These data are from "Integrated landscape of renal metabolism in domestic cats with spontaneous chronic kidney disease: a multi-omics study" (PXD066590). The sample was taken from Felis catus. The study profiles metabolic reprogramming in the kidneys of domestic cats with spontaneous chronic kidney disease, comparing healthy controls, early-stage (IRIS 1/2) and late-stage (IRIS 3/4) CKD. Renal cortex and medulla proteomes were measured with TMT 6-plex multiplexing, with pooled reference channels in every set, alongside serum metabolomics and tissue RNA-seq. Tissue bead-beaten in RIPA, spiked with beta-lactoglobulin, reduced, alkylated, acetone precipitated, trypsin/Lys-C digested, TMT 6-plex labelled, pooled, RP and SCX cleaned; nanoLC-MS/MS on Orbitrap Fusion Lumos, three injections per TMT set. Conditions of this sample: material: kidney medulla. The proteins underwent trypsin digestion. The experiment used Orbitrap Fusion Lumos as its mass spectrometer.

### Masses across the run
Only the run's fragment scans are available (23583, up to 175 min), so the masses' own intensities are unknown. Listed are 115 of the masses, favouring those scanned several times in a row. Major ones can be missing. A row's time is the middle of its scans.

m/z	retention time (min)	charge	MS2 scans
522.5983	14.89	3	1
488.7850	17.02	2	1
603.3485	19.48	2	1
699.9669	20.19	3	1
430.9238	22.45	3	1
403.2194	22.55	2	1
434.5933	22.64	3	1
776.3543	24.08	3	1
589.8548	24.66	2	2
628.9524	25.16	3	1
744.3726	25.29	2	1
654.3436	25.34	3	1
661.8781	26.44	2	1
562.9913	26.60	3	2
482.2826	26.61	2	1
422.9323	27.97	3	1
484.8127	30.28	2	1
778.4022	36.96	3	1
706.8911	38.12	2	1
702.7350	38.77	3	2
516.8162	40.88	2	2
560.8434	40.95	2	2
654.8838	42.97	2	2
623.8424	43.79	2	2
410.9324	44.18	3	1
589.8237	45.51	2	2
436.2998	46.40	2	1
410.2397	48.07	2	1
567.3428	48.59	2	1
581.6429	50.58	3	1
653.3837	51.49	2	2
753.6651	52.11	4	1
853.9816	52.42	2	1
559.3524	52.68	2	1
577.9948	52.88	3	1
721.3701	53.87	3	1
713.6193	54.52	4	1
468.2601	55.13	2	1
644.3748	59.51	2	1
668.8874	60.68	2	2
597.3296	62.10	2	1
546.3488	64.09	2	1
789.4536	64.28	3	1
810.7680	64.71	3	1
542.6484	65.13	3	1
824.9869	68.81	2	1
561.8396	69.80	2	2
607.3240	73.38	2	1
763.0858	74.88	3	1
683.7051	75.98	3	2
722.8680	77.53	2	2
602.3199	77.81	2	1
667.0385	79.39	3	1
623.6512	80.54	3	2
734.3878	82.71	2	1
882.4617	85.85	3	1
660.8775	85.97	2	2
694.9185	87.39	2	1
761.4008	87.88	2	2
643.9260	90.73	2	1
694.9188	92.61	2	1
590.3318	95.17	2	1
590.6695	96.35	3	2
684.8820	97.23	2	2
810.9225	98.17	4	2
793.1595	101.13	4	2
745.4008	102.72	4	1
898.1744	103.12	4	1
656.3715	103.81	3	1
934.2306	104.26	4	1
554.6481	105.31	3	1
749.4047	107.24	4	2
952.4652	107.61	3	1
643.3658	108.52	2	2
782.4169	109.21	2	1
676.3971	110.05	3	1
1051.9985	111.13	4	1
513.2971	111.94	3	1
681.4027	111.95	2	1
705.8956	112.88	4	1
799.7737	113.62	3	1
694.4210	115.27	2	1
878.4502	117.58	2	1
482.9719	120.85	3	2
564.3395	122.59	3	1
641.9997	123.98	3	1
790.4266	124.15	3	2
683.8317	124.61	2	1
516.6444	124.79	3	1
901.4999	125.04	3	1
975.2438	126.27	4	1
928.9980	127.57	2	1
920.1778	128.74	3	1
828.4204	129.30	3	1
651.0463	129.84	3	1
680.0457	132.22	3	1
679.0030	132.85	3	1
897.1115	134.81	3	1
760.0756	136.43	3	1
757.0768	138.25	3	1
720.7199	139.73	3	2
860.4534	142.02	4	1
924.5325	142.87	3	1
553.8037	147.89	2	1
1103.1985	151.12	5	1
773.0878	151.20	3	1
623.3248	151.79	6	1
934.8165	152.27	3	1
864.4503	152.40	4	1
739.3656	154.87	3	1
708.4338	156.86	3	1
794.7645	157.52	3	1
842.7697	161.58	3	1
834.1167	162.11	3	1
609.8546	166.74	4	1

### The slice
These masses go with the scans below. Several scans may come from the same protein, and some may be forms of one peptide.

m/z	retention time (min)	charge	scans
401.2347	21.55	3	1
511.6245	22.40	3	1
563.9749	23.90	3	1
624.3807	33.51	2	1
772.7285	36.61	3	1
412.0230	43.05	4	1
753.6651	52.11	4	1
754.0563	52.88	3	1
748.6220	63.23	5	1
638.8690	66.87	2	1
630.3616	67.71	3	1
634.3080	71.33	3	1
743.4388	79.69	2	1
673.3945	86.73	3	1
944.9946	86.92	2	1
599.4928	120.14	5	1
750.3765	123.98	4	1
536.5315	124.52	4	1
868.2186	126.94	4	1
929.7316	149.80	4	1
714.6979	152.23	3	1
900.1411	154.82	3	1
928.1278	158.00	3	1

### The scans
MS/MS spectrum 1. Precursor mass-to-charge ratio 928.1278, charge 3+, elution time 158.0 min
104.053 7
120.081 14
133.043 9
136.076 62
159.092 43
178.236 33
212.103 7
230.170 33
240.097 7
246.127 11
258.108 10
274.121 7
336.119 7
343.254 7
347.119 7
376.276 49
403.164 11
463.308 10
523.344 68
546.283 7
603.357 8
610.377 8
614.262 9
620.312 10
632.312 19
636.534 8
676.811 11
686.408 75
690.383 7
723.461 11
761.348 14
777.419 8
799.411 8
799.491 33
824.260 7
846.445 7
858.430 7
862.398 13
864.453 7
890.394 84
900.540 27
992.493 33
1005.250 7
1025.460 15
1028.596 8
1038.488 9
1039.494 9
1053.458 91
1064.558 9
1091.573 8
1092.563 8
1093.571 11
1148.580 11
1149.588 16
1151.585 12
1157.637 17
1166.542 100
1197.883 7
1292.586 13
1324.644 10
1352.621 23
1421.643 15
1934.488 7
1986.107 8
Leading candidate: [+229.1629]-GETDEEYLWC[+57.0215]IEQTLYFK[+229.1629] - high
Source protein: S-adenosyl-L-homocysteine hydrolase NAD binding domain-containing protein (AHCY, A0ABI7Z0G6)
Annotation:
F immonium: 120.081
C(cam) immonium: 133.043
Y immonium: 136.076
W immonium: 159.092
whole tag: 230.170
internal EQ-H2O: 240.097
internal C[+57.0215]I-CO: 246.127
internal EQ: 258.108
internal C[+57.0215]I: 274.121
internal WC[+57.0215]: 347.119
y1: 376.276
internal C[+57.0215]IE: 403.164
y2: 523.344
b4: 632.312
y3: 686.408
b5: 761.348
y4: 799.491
a6: 862.398
b6: 890.394
y5: 900.540
a7: 1025.460
y6: 1028.596
b7: 1053.458
y7: 1157.637
b8: 1166.542
b9: 1352.621

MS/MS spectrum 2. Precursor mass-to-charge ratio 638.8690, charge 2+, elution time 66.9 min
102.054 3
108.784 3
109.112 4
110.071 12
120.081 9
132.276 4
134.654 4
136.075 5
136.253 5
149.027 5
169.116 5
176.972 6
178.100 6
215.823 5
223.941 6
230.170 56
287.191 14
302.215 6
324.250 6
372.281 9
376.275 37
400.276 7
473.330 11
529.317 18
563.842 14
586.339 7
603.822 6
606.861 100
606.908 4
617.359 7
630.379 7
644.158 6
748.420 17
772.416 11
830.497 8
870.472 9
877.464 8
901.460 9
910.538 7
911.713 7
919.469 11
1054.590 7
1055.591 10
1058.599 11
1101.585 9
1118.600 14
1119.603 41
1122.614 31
Leading candidate: [+229.1629]-GLEGWEK[+229.1629] - high
Source protein: Adenylosuccinate synthetase isozyme 2 (ADSS2, A0ABI7WL55)
Annotation:
E immonium: 102.054
whole tag: 230.170
b1: 287.191
a2: 372.281
y1: 376.275
b2: 400.276
b3: 529.317
b4: 586.339
y4: 748.420
b5: 772.416
y5: 877.464
b6: 901.460

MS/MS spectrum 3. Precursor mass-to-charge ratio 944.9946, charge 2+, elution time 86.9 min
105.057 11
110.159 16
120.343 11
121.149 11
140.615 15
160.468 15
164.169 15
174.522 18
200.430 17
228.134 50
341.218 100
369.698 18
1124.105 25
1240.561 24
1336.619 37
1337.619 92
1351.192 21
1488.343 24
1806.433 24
Leading candidate: [+229.1629]-SYTC[+57.0215]QVSNAVSSK[+229.1629] - low
Source protein: Ig-like domain-containing protein (CD48, A0ABI7XTJ8), if the peptide is right
Annotation:
b9: 1240.561

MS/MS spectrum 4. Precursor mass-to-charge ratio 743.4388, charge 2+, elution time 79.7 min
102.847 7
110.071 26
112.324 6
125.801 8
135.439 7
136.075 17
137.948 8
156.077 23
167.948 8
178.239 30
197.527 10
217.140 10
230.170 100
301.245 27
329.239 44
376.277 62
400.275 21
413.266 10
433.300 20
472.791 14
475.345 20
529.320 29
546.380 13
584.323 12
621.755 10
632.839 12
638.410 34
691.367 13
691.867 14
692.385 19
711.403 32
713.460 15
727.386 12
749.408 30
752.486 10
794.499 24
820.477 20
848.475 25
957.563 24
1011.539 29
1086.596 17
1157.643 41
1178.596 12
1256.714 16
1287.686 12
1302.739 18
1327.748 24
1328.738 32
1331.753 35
Leading candidate: [+229.1629]-VAEYGVYVK[+229.1629] - high
Source protein: Haptoglobin (E3UTY9)
Annotation:
Y immonium: 136.075
whole tag: 230.170
a1: 301.245
b1: 329.239
y1: 376.277
b2: 400.275
y2: 475.345
b3: 529.320
y3: 638.410
b4: 692.385
b5: 749.408
y5: 794.499
a6: 820.477
b6: 848.475
y6: 957.563
b7: 1011.539
y8: 1157.643

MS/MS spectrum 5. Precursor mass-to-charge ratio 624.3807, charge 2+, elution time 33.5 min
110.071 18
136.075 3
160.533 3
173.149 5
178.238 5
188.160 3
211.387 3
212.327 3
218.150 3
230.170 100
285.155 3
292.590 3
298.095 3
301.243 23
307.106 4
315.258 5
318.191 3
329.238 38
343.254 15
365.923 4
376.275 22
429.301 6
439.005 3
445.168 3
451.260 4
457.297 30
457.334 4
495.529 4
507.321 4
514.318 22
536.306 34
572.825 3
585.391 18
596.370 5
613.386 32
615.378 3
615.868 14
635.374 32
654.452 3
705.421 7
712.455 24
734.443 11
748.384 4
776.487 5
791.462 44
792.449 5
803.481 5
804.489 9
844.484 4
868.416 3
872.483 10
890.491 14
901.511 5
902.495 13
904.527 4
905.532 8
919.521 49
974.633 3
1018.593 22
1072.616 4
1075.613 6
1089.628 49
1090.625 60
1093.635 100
Leading candidate: [+229.1629]-VQGVVC[+57.0215]K[+229.1629] - high
Source protein: Cytosolic fatty-acid binding proteins domain-containing protein (RBP1, A0ABI7XRT8)
Annotation:
whole tag: 230.170
internal QGV: 285.155
a1: 301.243
b1: 329.238
y1: 376.275
a2: 429.301
b2: 457.297
b3: 514.318
y2: 536.306
a4: 585.391
b4: 613.386
prec-H2O^2: 615.378
prec-NH3^2: 615.868
y3: 635.374
b5: 712.455
y4: 734.443
y5: 791.462
b6: 872.483
y6-NH3: 902.495
y6: 919.521

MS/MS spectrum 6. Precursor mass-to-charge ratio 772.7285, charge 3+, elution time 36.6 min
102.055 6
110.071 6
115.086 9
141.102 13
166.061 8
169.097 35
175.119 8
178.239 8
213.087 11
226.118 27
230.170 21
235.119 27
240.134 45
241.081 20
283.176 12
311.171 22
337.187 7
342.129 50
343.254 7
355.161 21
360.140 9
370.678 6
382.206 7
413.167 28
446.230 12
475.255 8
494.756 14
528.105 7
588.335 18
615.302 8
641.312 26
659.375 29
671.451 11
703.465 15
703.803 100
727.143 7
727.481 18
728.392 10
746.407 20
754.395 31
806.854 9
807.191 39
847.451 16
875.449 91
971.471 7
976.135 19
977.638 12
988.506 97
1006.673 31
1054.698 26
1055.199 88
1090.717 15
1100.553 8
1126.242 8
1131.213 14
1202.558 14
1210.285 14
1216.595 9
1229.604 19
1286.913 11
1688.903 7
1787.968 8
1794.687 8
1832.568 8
Leading candidate: [+229.1629]-MNLASEPQEVPHIGSAHNR - high
Source protein: PDZ and LIM domain 1 (PDLIM1, A0ABI7XWP8)
Annotation:
E immonium: 102.055
H immonium: 110.071
y1: 175.119
whole tag: 230.170
internal EPQ: 355.161
y8^2: 446.230
b2: 475.255
y9^2: 494.756
b3: 588.335
y6: 641.312
b4: 659.375
b5-H2O: 728.392
b5: 746.407
y7: 754.395
a6: 847.451
b6: 875.449
y9-NH3: 971.471
y9: 988.506
b8: 1100.553
b9: 1229.604

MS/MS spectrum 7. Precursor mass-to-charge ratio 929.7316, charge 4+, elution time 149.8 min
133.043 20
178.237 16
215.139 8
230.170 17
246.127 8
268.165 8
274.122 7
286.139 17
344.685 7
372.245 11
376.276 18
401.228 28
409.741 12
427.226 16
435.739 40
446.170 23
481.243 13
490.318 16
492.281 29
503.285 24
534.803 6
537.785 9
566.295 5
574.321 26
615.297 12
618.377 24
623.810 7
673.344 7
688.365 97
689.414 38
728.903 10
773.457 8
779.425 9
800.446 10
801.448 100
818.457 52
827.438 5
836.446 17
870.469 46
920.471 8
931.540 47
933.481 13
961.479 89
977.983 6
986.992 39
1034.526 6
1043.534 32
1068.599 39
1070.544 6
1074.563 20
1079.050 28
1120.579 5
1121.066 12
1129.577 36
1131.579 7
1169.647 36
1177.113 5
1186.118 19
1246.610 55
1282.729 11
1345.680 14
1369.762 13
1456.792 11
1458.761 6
Leading candidate: [+229.1629]-AAMANLC[+57.0215]IGDVITAIDGENTSSLTHLEAQNK[+229.1629] - high
Source protein: PDZ and LIM domain 1 (PDLIM1, A0ABI7XWP8)
Annotation:
C(cam) immonium: 133.043
internal IT: 215.139
whole tag: 230.170
internal LC[+57.0215]-CO: 246.127
internal LC[+57.0215]: 274.122
internal IGD: 286.139
b2: 372.245
y1: 376.276
internal C[+57.0215]IGD: 446.170
internal THLE: 481.243
y2: 490.318
b3: 503.285
y7^2: 534.803
b4: 574.321
y3: 618.377
b5: 688.365
y4: 689.414
y11^2: 728.903
a6: 773.457
y12^2: 779.425
y5-H2O: 800.446
b6: 801.448
y5: 818.457
y13-H2O^2: 827.438
y13^2: 836.446
y15-H2O^2: 920.471
y6: 931.540
a7: 933.481
b7: 961.479
y16-H2O^2: 977.983
y16^2: 986.992
y17-H2O^2: 1034.526
y17^2: 1043.534
y7: 1068.599
y18-NH3^2: 1070.544
b8: 1074.563
y18^2: 1079.050
y19-H2O^2: 1120.579
y19-NH3^2: 1121.066
y19^2: 1129.577
b9: 1131.579
y8: 1169.647
y20-H2O^2: 1177.113
y20^2: 1186.118
b10: 1246.610
y9: 1282.729
b11: 1345.680
y10: 1369.762
y11: 1456.792
b12: 1458.761

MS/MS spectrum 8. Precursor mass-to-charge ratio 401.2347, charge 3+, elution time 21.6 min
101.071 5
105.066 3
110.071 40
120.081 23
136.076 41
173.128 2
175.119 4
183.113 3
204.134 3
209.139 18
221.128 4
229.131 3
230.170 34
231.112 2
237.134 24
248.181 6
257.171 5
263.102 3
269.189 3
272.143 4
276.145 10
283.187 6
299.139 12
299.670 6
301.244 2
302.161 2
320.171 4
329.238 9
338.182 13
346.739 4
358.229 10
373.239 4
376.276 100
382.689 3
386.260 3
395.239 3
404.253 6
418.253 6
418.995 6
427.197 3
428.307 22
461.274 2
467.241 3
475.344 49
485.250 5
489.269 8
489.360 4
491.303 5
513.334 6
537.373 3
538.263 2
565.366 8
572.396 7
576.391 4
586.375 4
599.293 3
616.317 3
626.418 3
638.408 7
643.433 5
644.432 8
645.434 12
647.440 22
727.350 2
Leading candidate: HVTFNQVK[+229.1629] - high
Source protein: Tryptophan--tRNA ligase, cytoplasmic (WARS1, A0ABI7XNA1)
Annotation:
Q immonium: 101.071
H immonium: 110.071
F immonium: 120.081
a2: 209.139
whole tag: 230.170
b2: 237.134
b3-H2O: 320.171
b3: 338.182
y1: 376.276
b4-H2O: 467.241
y2: 475.344
b4: 485.250
y3-NH3: 586.375
b5: 599.293
b6: 727.350

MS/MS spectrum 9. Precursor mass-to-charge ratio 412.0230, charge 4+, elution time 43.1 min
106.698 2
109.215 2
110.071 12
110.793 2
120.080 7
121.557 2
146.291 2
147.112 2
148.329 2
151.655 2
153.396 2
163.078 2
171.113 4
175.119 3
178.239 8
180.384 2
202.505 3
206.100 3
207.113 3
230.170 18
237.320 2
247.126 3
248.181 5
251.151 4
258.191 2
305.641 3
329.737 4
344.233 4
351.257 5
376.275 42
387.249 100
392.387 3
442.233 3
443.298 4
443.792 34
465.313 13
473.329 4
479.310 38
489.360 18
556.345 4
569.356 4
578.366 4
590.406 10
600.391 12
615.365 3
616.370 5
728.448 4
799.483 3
Leading candidate: [+229.1629]-AK[+229.1629]DIAPTLK[+229.1629] picked at isotope +1 - high
Source protein: Haptoglobin (E3UTY9)
Annotation:
whole tag: 230.170
b2^2: 329.737
y4^2: 344.233
y1: 376.275
b3^2: 387.249
b4^2: 443.792
b5^2: 479.310
y2: 489.360
b7-H2O^2: 569.356
y3: 590.406

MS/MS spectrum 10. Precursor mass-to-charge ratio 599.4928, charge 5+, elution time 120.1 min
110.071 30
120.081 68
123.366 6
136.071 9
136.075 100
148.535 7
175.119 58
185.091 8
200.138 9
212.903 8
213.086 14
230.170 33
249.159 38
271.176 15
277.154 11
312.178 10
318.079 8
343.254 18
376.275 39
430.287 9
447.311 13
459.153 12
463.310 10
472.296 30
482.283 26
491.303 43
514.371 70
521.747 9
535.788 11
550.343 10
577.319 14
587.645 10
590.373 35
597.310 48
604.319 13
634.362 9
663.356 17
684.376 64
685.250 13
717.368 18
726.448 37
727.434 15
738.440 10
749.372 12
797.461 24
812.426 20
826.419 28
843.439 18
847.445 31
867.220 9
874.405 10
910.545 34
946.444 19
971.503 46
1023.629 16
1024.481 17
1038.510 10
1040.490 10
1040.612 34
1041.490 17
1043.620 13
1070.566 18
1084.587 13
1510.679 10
Leading candidate: YIANLGHGLYPDMDPEHVGAFVDAVHR - high
Source protein: Uroporphyrinogen decarboxylase (UROD, A0ABI7ZV93)
Annotation:
H immonium: 110.071
F immonium: 120.081
Y immonium: 136.075
y1: 175.119
a2: 249.159
b2: 277.154
y2: 312.178
internal PDMD: 459.153
y4: 482.283
y10^2: 535.788
y5: 597.310
y11^2: 604.319
internal PDMDPE: 685.250
y13^2: 717.368
b8: 826.419
y7: 843.439
y17^2: 946.444
y9: 971.503
b19^2: 1040.490
y10: 1070.566

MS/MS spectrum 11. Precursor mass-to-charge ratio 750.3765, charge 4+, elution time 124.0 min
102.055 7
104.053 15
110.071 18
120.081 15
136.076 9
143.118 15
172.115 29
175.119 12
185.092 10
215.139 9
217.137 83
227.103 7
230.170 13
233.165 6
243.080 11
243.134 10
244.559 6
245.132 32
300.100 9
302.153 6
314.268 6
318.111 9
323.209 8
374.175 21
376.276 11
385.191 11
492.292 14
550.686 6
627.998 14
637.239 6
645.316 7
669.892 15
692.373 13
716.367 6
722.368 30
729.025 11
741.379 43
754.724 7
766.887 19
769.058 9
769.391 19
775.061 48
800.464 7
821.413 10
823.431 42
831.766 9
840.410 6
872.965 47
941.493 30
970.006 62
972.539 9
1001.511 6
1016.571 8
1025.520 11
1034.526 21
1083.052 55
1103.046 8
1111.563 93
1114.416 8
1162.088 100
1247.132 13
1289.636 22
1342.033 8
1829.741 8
Leading candidate: [+229.1629]-EM[+15.9949]GITGPEGHVLSRPEELEAEAVFR - fairly high
Source protein: Amidohydrolase-related domain-containing protein (DPYSL3, A0ABI7Z0G8)
Annotation:
E immonium: 102.055
M immonium: 104.053
H immonium: 110.071
F immonium: 120.081
y1: 175.119
internal IT: 215.139
internal PE: 227.103
whole tag: 230.170
internal EL: 243.134
y4: 492.292
y16^3: 627.998
y11^2: 645.316
y6: 692.373
y19^3: 722.368
y20^3: 741.379
y13^2: 766.887
y21^3: 775.061
y7: 821.413
y14^2: 823.431
y23^3: 831.766
y15^2: 872.965
y16^2: 941.493
y17^2: 970.006
y18-H2O^2: 1025.520
y18^2: 1034.526
y19^2: 1083.052
y20-NH3^2: 1103.046
y20^2: 1111.563
y21^2: 1162.088
y23^2: 1247.132
y11: 1289.636

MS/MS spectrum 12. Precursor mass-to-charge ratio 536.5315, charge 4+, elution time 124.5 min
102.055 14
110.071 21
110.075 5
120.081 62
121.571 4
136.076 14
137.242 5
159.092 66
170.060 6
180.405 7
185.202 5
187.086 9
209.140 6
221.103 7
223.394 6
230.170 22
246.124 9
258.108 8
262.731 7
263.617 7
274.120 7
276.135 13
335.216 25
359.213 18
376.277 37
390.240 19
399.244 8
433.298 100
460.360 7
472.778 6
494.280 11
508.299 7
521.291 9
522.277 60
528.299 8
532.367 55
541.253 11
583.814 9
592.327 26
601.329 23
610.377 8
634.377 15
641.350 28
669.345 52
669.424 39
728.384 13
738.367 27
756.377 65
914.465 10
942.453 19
Leading candidate: [+229.1629]-EYFSWEGAFQHVGK[+229.1629] - high
Source protein: Elongation factor 1-gamma (A0ABI8ARM0)
Annotation:
E immonium: 102.055
H immonium: 110.071
F immonium: 120.081
Y immonium: 136.076
W immonium: 159.092
whole tag: 230.170
internal SW-CO: 246.124
internal EGA: 258.108
internal SW: 274.120
internal FQ: 276.135
y4^2: 335.216
b1: 359.213
y1: 376.277
y5^2: 399.244
y2: 433.298
y6^2: 472.778
a2: 494.280
y7^2: 508.299
b2: 522.277
y8-NH3^2: 528.299
y3: 532.367
y9-H2O^2: 592.327
y9^2: 601.329
a3: 641.350
b3: 669.345
y4: 669.424
a4: 728.384
b4-H2O: 738.367
b4: 756.377
a5: 914.465
b5: 942.453

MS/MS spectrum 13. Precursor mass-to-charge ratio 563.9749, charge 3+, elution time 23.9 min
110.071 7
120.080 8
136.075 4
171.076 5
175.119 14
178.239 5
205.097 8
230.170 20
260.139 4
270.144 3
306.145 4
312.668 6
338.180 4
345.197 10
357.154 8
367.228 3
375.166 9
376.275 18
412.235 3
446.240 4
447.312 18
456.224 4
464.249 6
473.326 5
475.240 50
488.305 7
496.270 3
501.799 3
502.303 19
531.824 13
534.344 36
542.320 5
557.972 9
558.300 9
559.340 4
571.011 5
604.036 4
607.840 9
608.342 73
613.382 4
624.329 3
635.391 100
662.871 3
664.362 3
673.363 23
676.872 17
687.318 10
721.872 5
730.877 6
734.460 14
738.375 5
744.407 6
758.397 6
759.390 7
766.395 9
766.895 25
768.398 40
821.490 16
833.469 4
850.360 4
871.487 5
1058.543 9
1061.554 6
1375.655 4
Leading candidate: [+229.1629]-DGPFK[+229.1629]PDHYR - fairly high
Source protein: S-adenosyl-L-homocysteine hydrolase NAD binding domain-containing protein (AHCY, A0ABI7Z0G6)
Annotation:
H immonium: 110.071
F immonium: 120.080
Y immonium: 136.075
y1: 175.119
whole tag: 230.170
y2: 338.180
b1: 345.197
y3: 475.240
b5^2: 502.303
b6-NH3^2: 542.320
prec-H2O^3: 557.972
prec-NH3^3: 558.300
b7^2: 608.342
y9-H2O^2: 664.362
y9^2: 673.363
b8^2: 676.872
y5: 687.318
b9^2: 758.397

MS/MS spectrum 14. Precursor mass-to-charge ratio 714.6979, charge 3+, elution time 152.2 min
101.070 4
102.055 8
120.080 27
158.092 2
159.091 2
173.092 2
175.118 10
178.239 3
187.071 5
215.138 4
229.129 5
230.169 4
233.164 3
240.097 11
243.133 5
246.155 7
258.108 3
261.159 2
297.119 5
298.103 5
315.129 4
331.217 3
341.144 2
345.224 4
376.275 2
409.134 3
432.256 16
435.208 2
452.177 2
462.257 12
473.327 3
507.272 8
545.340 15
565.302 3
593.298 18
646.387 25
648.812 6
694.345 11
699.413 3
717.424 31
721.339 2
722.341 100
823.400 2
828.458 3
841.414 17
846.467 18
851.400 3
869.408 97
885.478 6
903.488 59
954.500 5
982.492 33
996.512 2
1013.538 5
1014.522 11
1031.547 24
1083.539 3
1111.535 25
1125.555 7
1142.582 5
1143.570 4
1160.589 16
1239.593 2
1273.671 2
Leading candidate: [+229.1629]-TMMEFLEQGEATLSVAR - high
Source protein: Fumarylacetoacetase-like C-terminal domain-containing protein (FAHD2A, A0ABI7Y0I2)
Annotation:
Q immonium: 101.070
E immonium: 102.055
F immonium: 120.080
y1-NH3: 158.092
internal AT: 173.092
y1: 175.118
internal GE: 187.071
internal TL: 215.138
y2-NH3: 229.129
whole tag: 230.169
internal FL-CO: 233.164
internal EQ-H2O: 240.097
internal LE: 243.133
y2: 246.155
internal EQ: 258.108
internal FL: 261.159
internal EQG-H2O: 297.119
internal EQG: 315.129
b1: 331.217
y3: 345.224
y4: 432.256
b2: 462.257
y10-H2O^2: 507.272
y5: 545.340
a3: 565.302
b3: 593.298
y6: 646.387
a4: 694.345
y7-H2O: 699.413
y7: 717.424
b4: 722.341
y8-H2O: 828.458
a5: 841.414
y8: 846.467
b5-H2O: 851.400
b5: 869.408
y9-H2O: 885.478
y9: 903.488
a6: 954.500
b6: 982.492
y10-H2O: 1013.538
y10-NH3: 1014.522
y10: 1031.547
a7: 1083.539
b7: 1111.535
y11-H2O: 1142.582
y11-NH3: 1143.570
y11: 1160.589
b8: 1239.593
y12: 1273.671

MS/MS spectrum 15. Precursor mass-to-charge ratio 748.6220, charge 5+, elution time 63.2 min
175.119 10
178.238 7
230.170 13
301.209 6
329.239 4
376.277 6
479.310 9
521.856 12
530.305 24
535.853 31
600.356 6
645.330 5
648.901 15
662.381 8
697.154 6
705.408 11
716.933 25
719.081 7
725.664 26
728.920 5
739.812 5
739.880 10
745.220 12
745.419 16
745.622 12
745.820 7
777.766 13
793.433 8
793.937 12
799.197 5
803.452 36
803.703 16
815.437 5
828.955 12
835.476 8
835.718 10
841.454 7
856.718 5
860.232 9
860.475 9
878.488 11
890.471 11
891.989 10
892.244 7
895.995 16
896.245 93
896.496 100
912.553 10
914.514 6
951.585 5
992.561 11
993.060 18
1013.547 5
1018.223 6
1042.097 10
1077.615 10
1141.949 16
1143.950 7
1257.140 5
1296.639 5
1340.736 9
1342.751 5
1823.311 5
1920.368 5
Leading candidate: [+229.1629]-AIGEK[+229.1629]LPEC[+57.0215]EAVC[+57.0215]GK[+229.1629]PK[+229.1629]NPVDQVQR - high
Source protein: Haptoglobin (E3UTY9)
Annotation:
y1: 175.119
whole tag: 230.170
b1: 301.209
b5^2: 479.310
y4: 530.305
b6^2: 535.853
b4: 600.356
y5: 645.330
b8^2: 648.901
y10^2: 705.408
b9^2: 728.920
prec-NH3^5: 745.220
prec-NH3^5 M+1: 745.419
prec-NH3^5 M+2: 745.622
prec-NH3^5 M+3: 745.820
b10^2: 793.433
b10^2 M+1: 793.937
b11^2: 828.955
y7: 841.454
b12^2: 878.488
y19^3: 890.471
y12^2: 912.553
y13^2: 992.561
y13^2 M+1: 993.060
y14^2: 1042.097
y15^2: 1077.615

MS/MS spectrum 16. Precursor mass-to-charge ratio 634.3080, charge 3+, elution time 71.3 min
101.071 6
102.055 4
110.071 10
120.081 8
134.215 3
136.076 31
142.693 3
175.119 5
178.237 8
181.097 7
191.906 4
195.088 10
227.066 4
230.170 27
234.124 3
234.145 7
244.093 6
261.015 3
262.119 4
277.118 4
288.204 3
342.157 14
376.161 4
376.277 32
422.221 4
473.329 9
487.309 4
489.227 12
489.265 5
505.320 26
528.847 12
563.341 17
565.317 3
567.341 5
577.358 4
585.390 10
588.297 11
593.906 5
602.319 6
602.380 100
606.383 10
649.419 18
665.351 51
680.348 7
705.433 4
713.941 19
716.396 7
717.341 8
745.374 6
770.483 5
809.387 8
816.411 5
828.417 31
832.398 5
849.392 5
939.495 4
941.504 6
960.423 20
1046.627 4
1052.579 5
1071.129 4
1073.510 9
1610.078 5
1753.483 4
Leading candidate: GHFFVEDQIYC[+57.0215]EK[+229.1629] - high
Source protein: PDZ and LIM domain 1 (PDLIM1, A0ABI7XWP8)
Annotation:
Q immonium: 101.071
E immonium: 102.055
H immonium: 110.071
F immonium: 120.081
Y immonium: 136.076
b2: 195.088
whole tag: 230.170
internal DQ: 244.093
b3: 342.157
y1: 376.277
y2-H2O: 487.309
b4: 489.227
y2: 505.320
b5: 588.297
y3: 665.351
b6: 717.341
y4: 828.417
y5: 941.504
b8: 960.423
b9: 1073.510

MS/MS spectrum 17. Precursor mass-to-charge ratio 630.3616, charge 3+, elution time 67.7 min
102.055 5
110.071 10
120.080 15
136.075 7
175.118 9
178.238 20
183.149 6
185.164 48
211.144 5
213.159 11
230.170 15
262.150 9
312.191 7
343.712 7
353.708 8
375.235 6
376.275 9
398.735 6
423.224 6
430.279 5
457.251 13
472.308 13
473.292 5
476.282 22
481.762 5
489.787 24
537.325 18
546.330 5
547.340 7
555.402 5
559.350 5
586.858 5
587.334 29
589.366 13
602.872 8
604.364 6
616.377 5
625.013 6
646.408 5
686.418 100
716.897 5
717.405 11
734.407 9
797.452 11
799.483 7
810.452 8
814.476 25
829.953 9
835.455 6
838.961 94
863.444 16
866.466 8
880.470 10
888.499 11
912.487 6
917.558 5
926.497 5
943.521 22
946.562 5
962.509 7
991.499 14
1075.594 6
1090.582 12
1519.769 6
Leading candidate: LVGGK[+229.1629]DFEQPLTISR - high
Source protein: PDZ and LIM domain 1 (PDLIM1, A0ABI7XWP8)
Annotation:
E immonium: 102.055
F immonium: 120.080
y1: 175.118
internal PL-CO: 183.149
a2: 185.164
internal PL: 211.144
b2: 213.159
whole tag: 230.170
y2: 262.150
internal PLT: 312.191
y6^2: 343.712
y3: 375.235
y7-H2O^2: 398.735
internal GGK[+229.1629]: 472.308
internal K[+229.1629]D: 473.292
y4: 476.282
internal GGK[+229.1629]D: 587.334
y5: 589.366
y6: 686.418
y7-NH3: 797.452
b6: 799.483
y12^2: 810.452
y7: 814.476
y13-H2O^2: 829.953
y13^2: 838.961
y14^2: 888.499
y8-NH3: 926.497
y8: 943.521
b7: 946.562
b8: 1075.594
y9: 1090.582

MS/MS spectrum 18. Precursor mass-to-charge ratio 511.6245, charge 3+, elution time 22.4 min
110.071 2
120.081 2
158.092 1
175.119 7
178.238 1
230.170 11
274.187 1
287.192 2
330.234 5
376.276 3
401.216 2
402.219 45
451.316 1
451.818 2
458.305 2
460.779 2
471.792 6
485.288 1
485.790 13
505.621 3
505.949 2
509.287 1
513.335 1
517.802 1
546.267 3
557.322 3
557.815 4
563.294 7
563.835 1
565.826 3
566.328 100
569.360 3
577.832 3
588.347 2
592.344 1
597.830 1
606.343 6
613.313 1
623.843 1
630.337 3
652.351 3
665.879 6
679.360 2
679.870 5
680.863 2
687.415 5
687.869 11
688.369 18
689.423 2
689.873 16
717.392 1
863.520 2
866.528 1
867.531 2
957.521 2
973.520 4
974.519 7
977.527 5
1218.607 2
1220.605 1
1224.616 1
Leading candidate: [+229.1629]-GDPNK[+229.1629]PSGFR - high
Source protein: PDZ and LIM domain 1 (PDLIM1, A0ABI7XWP8)
Annotation:
F immonium: 120.081
y1-NH3: 158.092
y1: 175.119
whole tag: 230.170
b1: 287.192
b2: 402.219
y6^2: 460.779
b5^2: 485.790
prec-H2O^3: 505.621
prec-NH3^3: 505.949
y7-NH3^2: 509.287
y7^2: 517.802
y5-NH3: 546.267
y8-H2O^2: 557.322
y8-NH3^2: 557.815
y5: 563.294
y8^2: 566.328
internal PNK[+229.1629]: 569.360
b7^2: 577.832
b8-NH3^2: 597.830
b8^2: 606.343
b4: 613.313
y9^2: 623.843

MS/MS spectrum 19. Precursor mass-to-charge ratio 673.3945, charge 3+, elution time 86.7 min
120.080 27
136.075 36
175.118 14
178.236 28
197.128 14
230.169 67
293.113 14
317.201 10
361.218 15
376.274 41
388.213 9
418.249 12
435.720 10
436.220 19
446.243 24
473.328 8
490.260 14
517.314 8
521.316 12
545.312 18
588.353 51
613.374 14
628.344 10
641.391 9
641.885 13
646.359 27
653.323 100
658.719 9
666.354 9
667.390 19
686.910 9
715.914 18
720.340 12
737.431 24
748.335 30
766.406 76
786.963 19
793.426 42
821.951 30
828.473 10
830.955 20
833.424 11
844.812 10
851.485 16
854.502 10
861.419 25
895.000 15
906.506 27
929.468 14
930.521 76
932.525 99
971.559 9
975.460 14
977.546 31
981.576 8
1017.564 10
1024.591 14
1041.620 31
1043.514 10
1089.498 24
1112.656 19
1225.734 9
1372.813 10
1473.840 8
Leading candidate: [+229.1629]-SEVTFLAPVTRPDK[+229.1629] - high
Source protein: Fumarylacetoacetase-like C-terminal domain-containing protein (FAHD2A, A0ABI7Y0I2)
Annotation:
F immonium: 120.080
internal PV: 197.128
whole tag: 230.169
b1: 317.201
y1: 376.274
a2: 418.249
b2: 446.243
a3: 517.314
y7^2: 521.316
b3: 545.312
y3: 588.353
y9^2: 613.374
b4-H2O: 628.344
b4: 646.359
internal PVTRPD: 666.354
prec-H2O^3: 667.390
y10^2: 686.910
b11^2: 715.914
y11^2: 737.431
y12^2: 786.963
b5: 793.426
b13^2: 821.951
y5-NH3: 828.473
y13^2: 851.485
b6: 906.506
b7: 977.546
y7-NH3: 1024.591
y7: 1041.620
y8: 1112.656
y9: 1225.734
y10: 1372.813

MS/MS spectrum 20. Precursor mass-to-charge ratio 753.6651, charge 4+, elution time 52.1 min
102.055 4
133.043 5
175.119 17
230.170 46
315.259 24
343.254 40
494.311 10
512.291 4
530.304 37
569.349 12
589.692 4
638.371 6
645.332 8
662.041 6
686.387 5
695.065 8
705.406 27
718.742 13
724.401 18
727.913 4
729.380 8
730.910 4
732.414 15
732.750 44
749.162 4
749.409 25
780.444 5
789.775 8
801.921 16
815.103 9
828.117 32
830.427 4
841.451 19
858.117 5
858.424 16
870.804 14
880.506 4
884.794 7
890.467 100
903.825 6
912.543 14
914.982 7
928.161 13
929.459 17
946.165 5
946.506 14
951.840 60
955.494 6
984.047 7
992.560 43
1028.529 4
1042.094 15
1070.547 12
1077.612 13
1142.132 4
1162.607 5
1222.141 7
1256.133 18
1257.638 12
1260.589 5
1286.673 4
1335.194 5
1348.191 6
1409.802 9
Compared with scan 15, the neutral mass is about 727.44 Da lighter. Shared peaks include scan 15's y5, y7, y10^2, y12^2, y13^2, y14^2, y15^2 and y19^3.
Leading candidate: [+229.1629]-LPEC[+57.0215]EAVC[+57.0215]GK[+229.1629]PK[+229.1629]NPVDQVQR - high
Source protein: Haptoglobin (E3UTY9)
Annotation:
E immonium: 102.055
C(cam) immonium: 133.043
y1: 175.119
whole tag: 230.170
a1: 315.259
b1: 343.254
y4-H2O: 512.291
y4: 530.304
b3: 569.349
y11^3: 589.692
y5: 645.332
y13^3: 662.041
b12^3: 686.387
y14^3: 695.065
y10^2: 705.406
y15^3: 718.742
b13^3: 724.401
b4: 729.380
prec-H2O^4: 749.162
prec-NH3^4: 749.409
b15^3: 789.775
b10^2: 801.921
y17^3: 815.103
b16^3: 828.117
a5: 830.427
y7: 841.451
y18^3: 858.117
b5: 858.424
b17^3: 870.804
internal PK[+229.1629]NPVD: 880.506
y19^3: 890.467
b18^3: 903.825
y12^2: 912.543
b6: 929.459
b19^3: 946.506
y8: 955.494
y13-NH3^2: 984.047
y13^2: 992.560
b7: 1028.529
y14^2: 1042.094
y15^2: 1077.612
y16^2: 1142.132
y17^2: 1222.141
y18^2: 1286.673
y19^2: 1335.194
y10: 1409.802

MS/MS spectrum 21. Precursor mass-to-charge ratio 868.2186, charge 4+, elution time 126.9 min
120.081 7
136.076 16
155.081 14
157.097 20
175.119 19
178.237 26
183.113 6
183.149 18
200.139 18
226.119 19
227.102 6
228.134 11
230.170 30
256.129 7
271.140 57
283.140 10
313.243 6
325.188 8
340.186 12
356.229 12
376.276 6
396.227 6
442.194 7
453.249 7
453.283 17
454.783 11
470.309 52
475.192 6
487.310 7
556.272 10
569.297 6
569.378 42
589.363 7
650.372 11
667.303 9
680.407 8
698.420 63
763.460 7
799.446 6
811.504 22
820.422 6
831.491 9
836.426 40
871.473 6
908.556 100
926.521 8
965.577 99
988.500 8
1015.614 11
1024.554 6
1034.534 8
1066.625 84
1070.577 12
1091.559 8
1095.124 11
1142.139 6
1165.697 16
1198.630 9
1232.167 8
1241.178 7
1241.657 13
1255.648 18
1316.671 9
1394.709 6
Leading candidate: GVNIGGAGSYIYEK[+229.1629]PSAEGPQVTGPIEVPVVR - fairly high
Source protein: Cysteine-rich protein 2 (CRIP2, A0ABI7X408)
Annotation:
Y immonium: 136.076
internal GP: 155.081
b2: 157.097
y1: 175.119
internal NI-CO: 200.139
internal PQ: 226.119
internal NI: 228.134
whole tag: 230.170
internal PSA: 256.129
b3: 271.140
internal GPQ: 283.140
internal PQV: 325.188
internal PIE: 340.186
y3-NH3: 356.229
internal PSAEG: 442.194
y4-NH3: 453.283
y8^2: 454.783
y4: 470.309
internal EK[+229.1629]: 487.310
y5: 569.378
internal YEK[+229.1629]: 650.372
y6-H2O: 680.407
y6: 698.420
internal IYEK[+229.1629]: 763.460
y7: 811.504
y8: 908.556
y9: 965.577
y10: 1066.625
y19^2: 1095.124
y11: 1165.697
y21-H2O^2: 1232.167
y21^2: 1241.178

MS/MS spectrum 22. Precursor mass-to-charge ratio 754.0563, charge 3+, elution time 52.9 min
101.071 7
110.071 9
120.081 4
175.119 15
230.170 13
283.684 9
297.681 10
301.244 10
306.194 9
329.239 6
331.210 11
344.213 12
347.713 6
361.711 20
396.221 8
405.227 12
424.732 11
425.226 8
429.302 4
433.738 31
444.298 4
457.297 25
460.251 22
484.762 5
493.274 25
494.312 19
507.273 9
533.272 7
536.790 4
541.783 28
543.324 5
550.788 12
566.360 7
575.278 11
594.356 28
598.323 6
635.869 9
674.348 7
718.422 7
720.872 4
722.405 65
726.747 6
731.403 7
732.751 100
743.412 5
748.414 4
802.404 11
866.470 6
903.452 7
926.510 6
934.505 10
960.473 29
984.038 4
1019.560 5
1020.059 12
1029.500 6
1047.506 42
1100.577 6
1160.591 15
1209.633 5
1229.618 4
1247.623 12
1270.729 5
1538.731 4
Leading candidate: [+229.1629]-NLHQSGFSLSGTQVDEGVR - high
Source protein: Amidohydrolase-related domain-containing protein (DPYSL3, A0ABI7Z0G8)
Annotation:
Q immonium: 101.071
H immonium: 110.071
F immonium: 120.081
y1: 175.119
whole tag: 230.170
b3^2: 297.681
y3: 331.210
b1: 344.213
b4^2: 361.711
b5-H2O^2: 396.221
b5^2: 405.227
b6-H2O^2: 424.732
b6-NH3^2: 425.226
a2: 429.302
b6^2: 433.738
b2: 457.297
y4: 460.251
b7^2: 507.273
b8-H2O^2: 541.783
b8^2: 550.788
a3: 566.360
y5: 575.278
b3: 594.356
b9-H2O^2: 598.323
y6: 674.348
b12-H2O^2: 720.872
y7: 802.404
b6: 866.470
y8: 903.452
y9: 960.473
y10-H2O: 1029.500
y10: 1047.506
b8: 1100.577
y11: 1160.591
y12-H2O: 1229.618
y12: 1247.623
y15: 1538.731

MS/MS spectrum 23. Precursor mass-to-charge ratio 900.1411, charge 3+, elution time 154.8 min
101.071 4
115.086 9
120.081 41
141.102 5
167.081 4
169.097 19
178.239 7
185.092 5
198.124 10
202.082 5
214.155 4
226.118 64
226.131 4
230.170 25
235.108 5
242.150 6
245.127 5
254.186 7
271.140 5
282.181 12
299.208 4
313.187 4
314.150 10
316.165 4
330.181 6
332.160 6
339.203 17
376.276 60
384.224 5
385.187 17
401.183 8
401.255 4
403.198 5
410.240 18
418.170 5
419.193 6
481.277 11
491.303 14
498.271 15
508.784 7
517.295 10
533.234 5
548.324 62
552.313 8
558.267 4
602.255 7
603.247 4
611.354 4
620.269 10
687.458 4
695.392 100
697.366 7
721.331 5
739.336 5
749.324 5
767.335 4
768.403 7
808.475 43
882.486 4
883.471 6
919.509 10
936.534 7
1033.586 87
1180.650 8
Leading candidate: ISFPAIQAAPSFSNSFPQIFGDK[+229.1629] - fairly high
Source protein: Tryptophan--tRNA ligase, cytoplasmic (WARS1, A0ABI7XNA1)
Annotation:
Q immonium: 101.071
F immonium: 120.081
internal PA-CO: 141.102
internal PS-H2O: 167.081
internal PA: 169.097
internal PS: 185.092
internal PQ-CO: 198.124
internal SN: 202.082
internal IQ-CO: 214.155
internal PQ: 226.118
whole tag: 230.170
internal SF: 235.108
internal IQ: 242.150
internal FP: 245.127
internal QAA: 271.140
internal PAI: 282.181
internal AIQ: 313.187
internal SFP-H2O: 314.150
internal FPA: 316.165
b3-H2O: 330.181
internal SFP: 332.160
internal PQI: 339.203
y1: 376.276
internal AIQA: 384.224
internal SFPA: 403.198
internal PAIQ: 410.240
internal PSFS: 419.193
internal PAIQA: 481.277
y2: 491.303
b5-H2O: 498.271
y7-NH3^2: 508.784
y7^2: 517.295
internal PSFSN: 533.234
y3: 548.324
internal PAIQAA: 552.313
b6-H2O: 611.354
internal PSFSNS: 620.269
y4: 695.392
y5: 808.475
y6-NH3: 919.509
y6: 936.534
y7: 1033.586
y8: 1180.650

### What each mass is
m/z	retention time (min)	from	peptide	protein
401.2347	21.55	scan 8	HVTFNQVK[+229.1629]	WARS1
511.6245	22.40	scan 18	[+229.1629]-GDPNK[+229.1629]PSGFR	PDLIM1
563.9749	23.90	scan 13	[+229.1629]-DGPFK[+229.1629]PDHYR	AHCY
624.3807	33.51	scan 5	[+229.1629]-VQGVVC[+57.0215]K[+229.1629]	RBP1
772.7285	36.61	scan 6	[+229.1629]-MNLASEPQEVPHIGSAHNR	PDLIM1
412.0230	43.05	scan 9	[+229.1629]-AK[+229.1629]DIAPTLK[+229.1629] picked at isotope +1	Haptoglobin (E3UTY9)
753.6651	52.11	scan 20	[+229.1629]-LPEC[+57.0215]EAVC[+57.0215]GK[+229.1629]PK[+229.1629]NPVDQVQR	Haptoglobin (E3UTY9)
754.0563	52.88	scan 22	[+229.1629]-NLHQSGFSLSGTQVDEGVR	DPYSL3
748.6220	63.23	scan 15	[+229.1629]-AIGEK[+229.1629]LPEC[+57.0215]EAVC[+57.0215]GK[+229.1629]PK[+229.1629]NPVDQVQR	Haptoglobin (E3UTY9)
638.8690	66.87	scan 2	[+229.1629]-GLEGWEK[+229.1629]	ADSS2
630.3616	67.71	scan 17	LVGGK[+229.1629]DFEQPLTISR	PDLIM1
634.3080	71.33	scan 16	GHFFVEDQIYC[+57.0215]EK[+229.1629]	PDLIM1
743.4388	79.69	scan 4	[+229.1629]-VAEYGVYVK[+229.1629]	Haptoglobin (E3UTY9)
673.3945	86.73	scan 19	[+229.1629]-SEVTFLAPVTRPDK[+229.1629]	FAHD2A
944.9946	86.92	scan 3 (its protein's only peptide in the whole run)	[+229.1629]-SYTC[+57.0215]QVSNAVSSK[+229.1629] (uncertain)	CD48, if the peptide is right (rests on one peptide)
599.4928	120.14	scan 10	YIANLGHGLYPDMDPEHVGAFVDAVHR	UROD
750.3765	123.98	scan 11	[+229.1629]-EM[+15.9949]GITGPEGHVLSRPEELEAEAVFR	DPYSL3
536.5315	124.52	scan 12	[+229.1629]-EYFSWEGAFQHVGK[+229.1629]	Elongation factor 1-gamma (A0ABI8ARM0)
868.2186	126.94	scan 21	GVNIGGAGSYIYEK[+229.1629]PSAEGPQVTGPIEVPVVR	CRIP2
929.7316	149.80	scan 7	[+229.1629]-AAMANLC[+57.0215]IGDVITAIDGENTSSLTHLEAQNK[+229.1629]	PDLIM1
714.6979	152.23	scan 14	[+229.1629]-TMMEFLEQGEATLSVAR	FAHD2A
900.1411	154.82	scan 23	ISFPAIQAAPSFSNSFPQIFGDK[+229.1629]	WARS1
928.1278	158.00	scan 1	[+229.1629]-GETDEEYLWC[+57.0215]IEQTLYFK[+229.1629]	AHCY

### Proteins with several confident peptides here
- Scans 1 and 13: 2 peptides of S-adenosyl-L-homocysteine hydrolase NAD binding domain-containing protein (AHCY, A0ABI7Z0G6). These scans cover residues 112-129 and 430-439 of its 440 residues.
- Scans 4, 9, 15 and 20: 4 peptides of Haptoglobin (E3UTY9). These scans cover residues 78-102, 155-163 and 324-332 of its 347 residues.
- Scans 6, 7, 16, 17 and 18: 5 peptides of PDZ and LIM domain 1 (PDLIM1, A0ABI7XWP8). These scans cover residues 52-66, 73-103, 138-156, 263-272 and 331-343 of its 363 residues.
- Scans 8 and 23: 2 peptides of Tryptophan--tRNA ligase, cytoplasmic (WARS1, A0ABI7XNA1). These scans cover residues 262-269 and 283-305 of its 476 residues.
- Scans 11 and 22: 2 peptides of Amidohydrolase-related domain-containing protein (DPYSL3, A0ABI7Z0G8). These scans cover residues 331-355 and 649-667 of its 687 residues.
- Scans 14 and 19: 2 peptides of Fumarylacetoacetase-like C-terminal domain-containing protein (FAHD2A, A0ABI7Y0I2). These scans cover residues 69-85 and 98-111 of its 318 residues.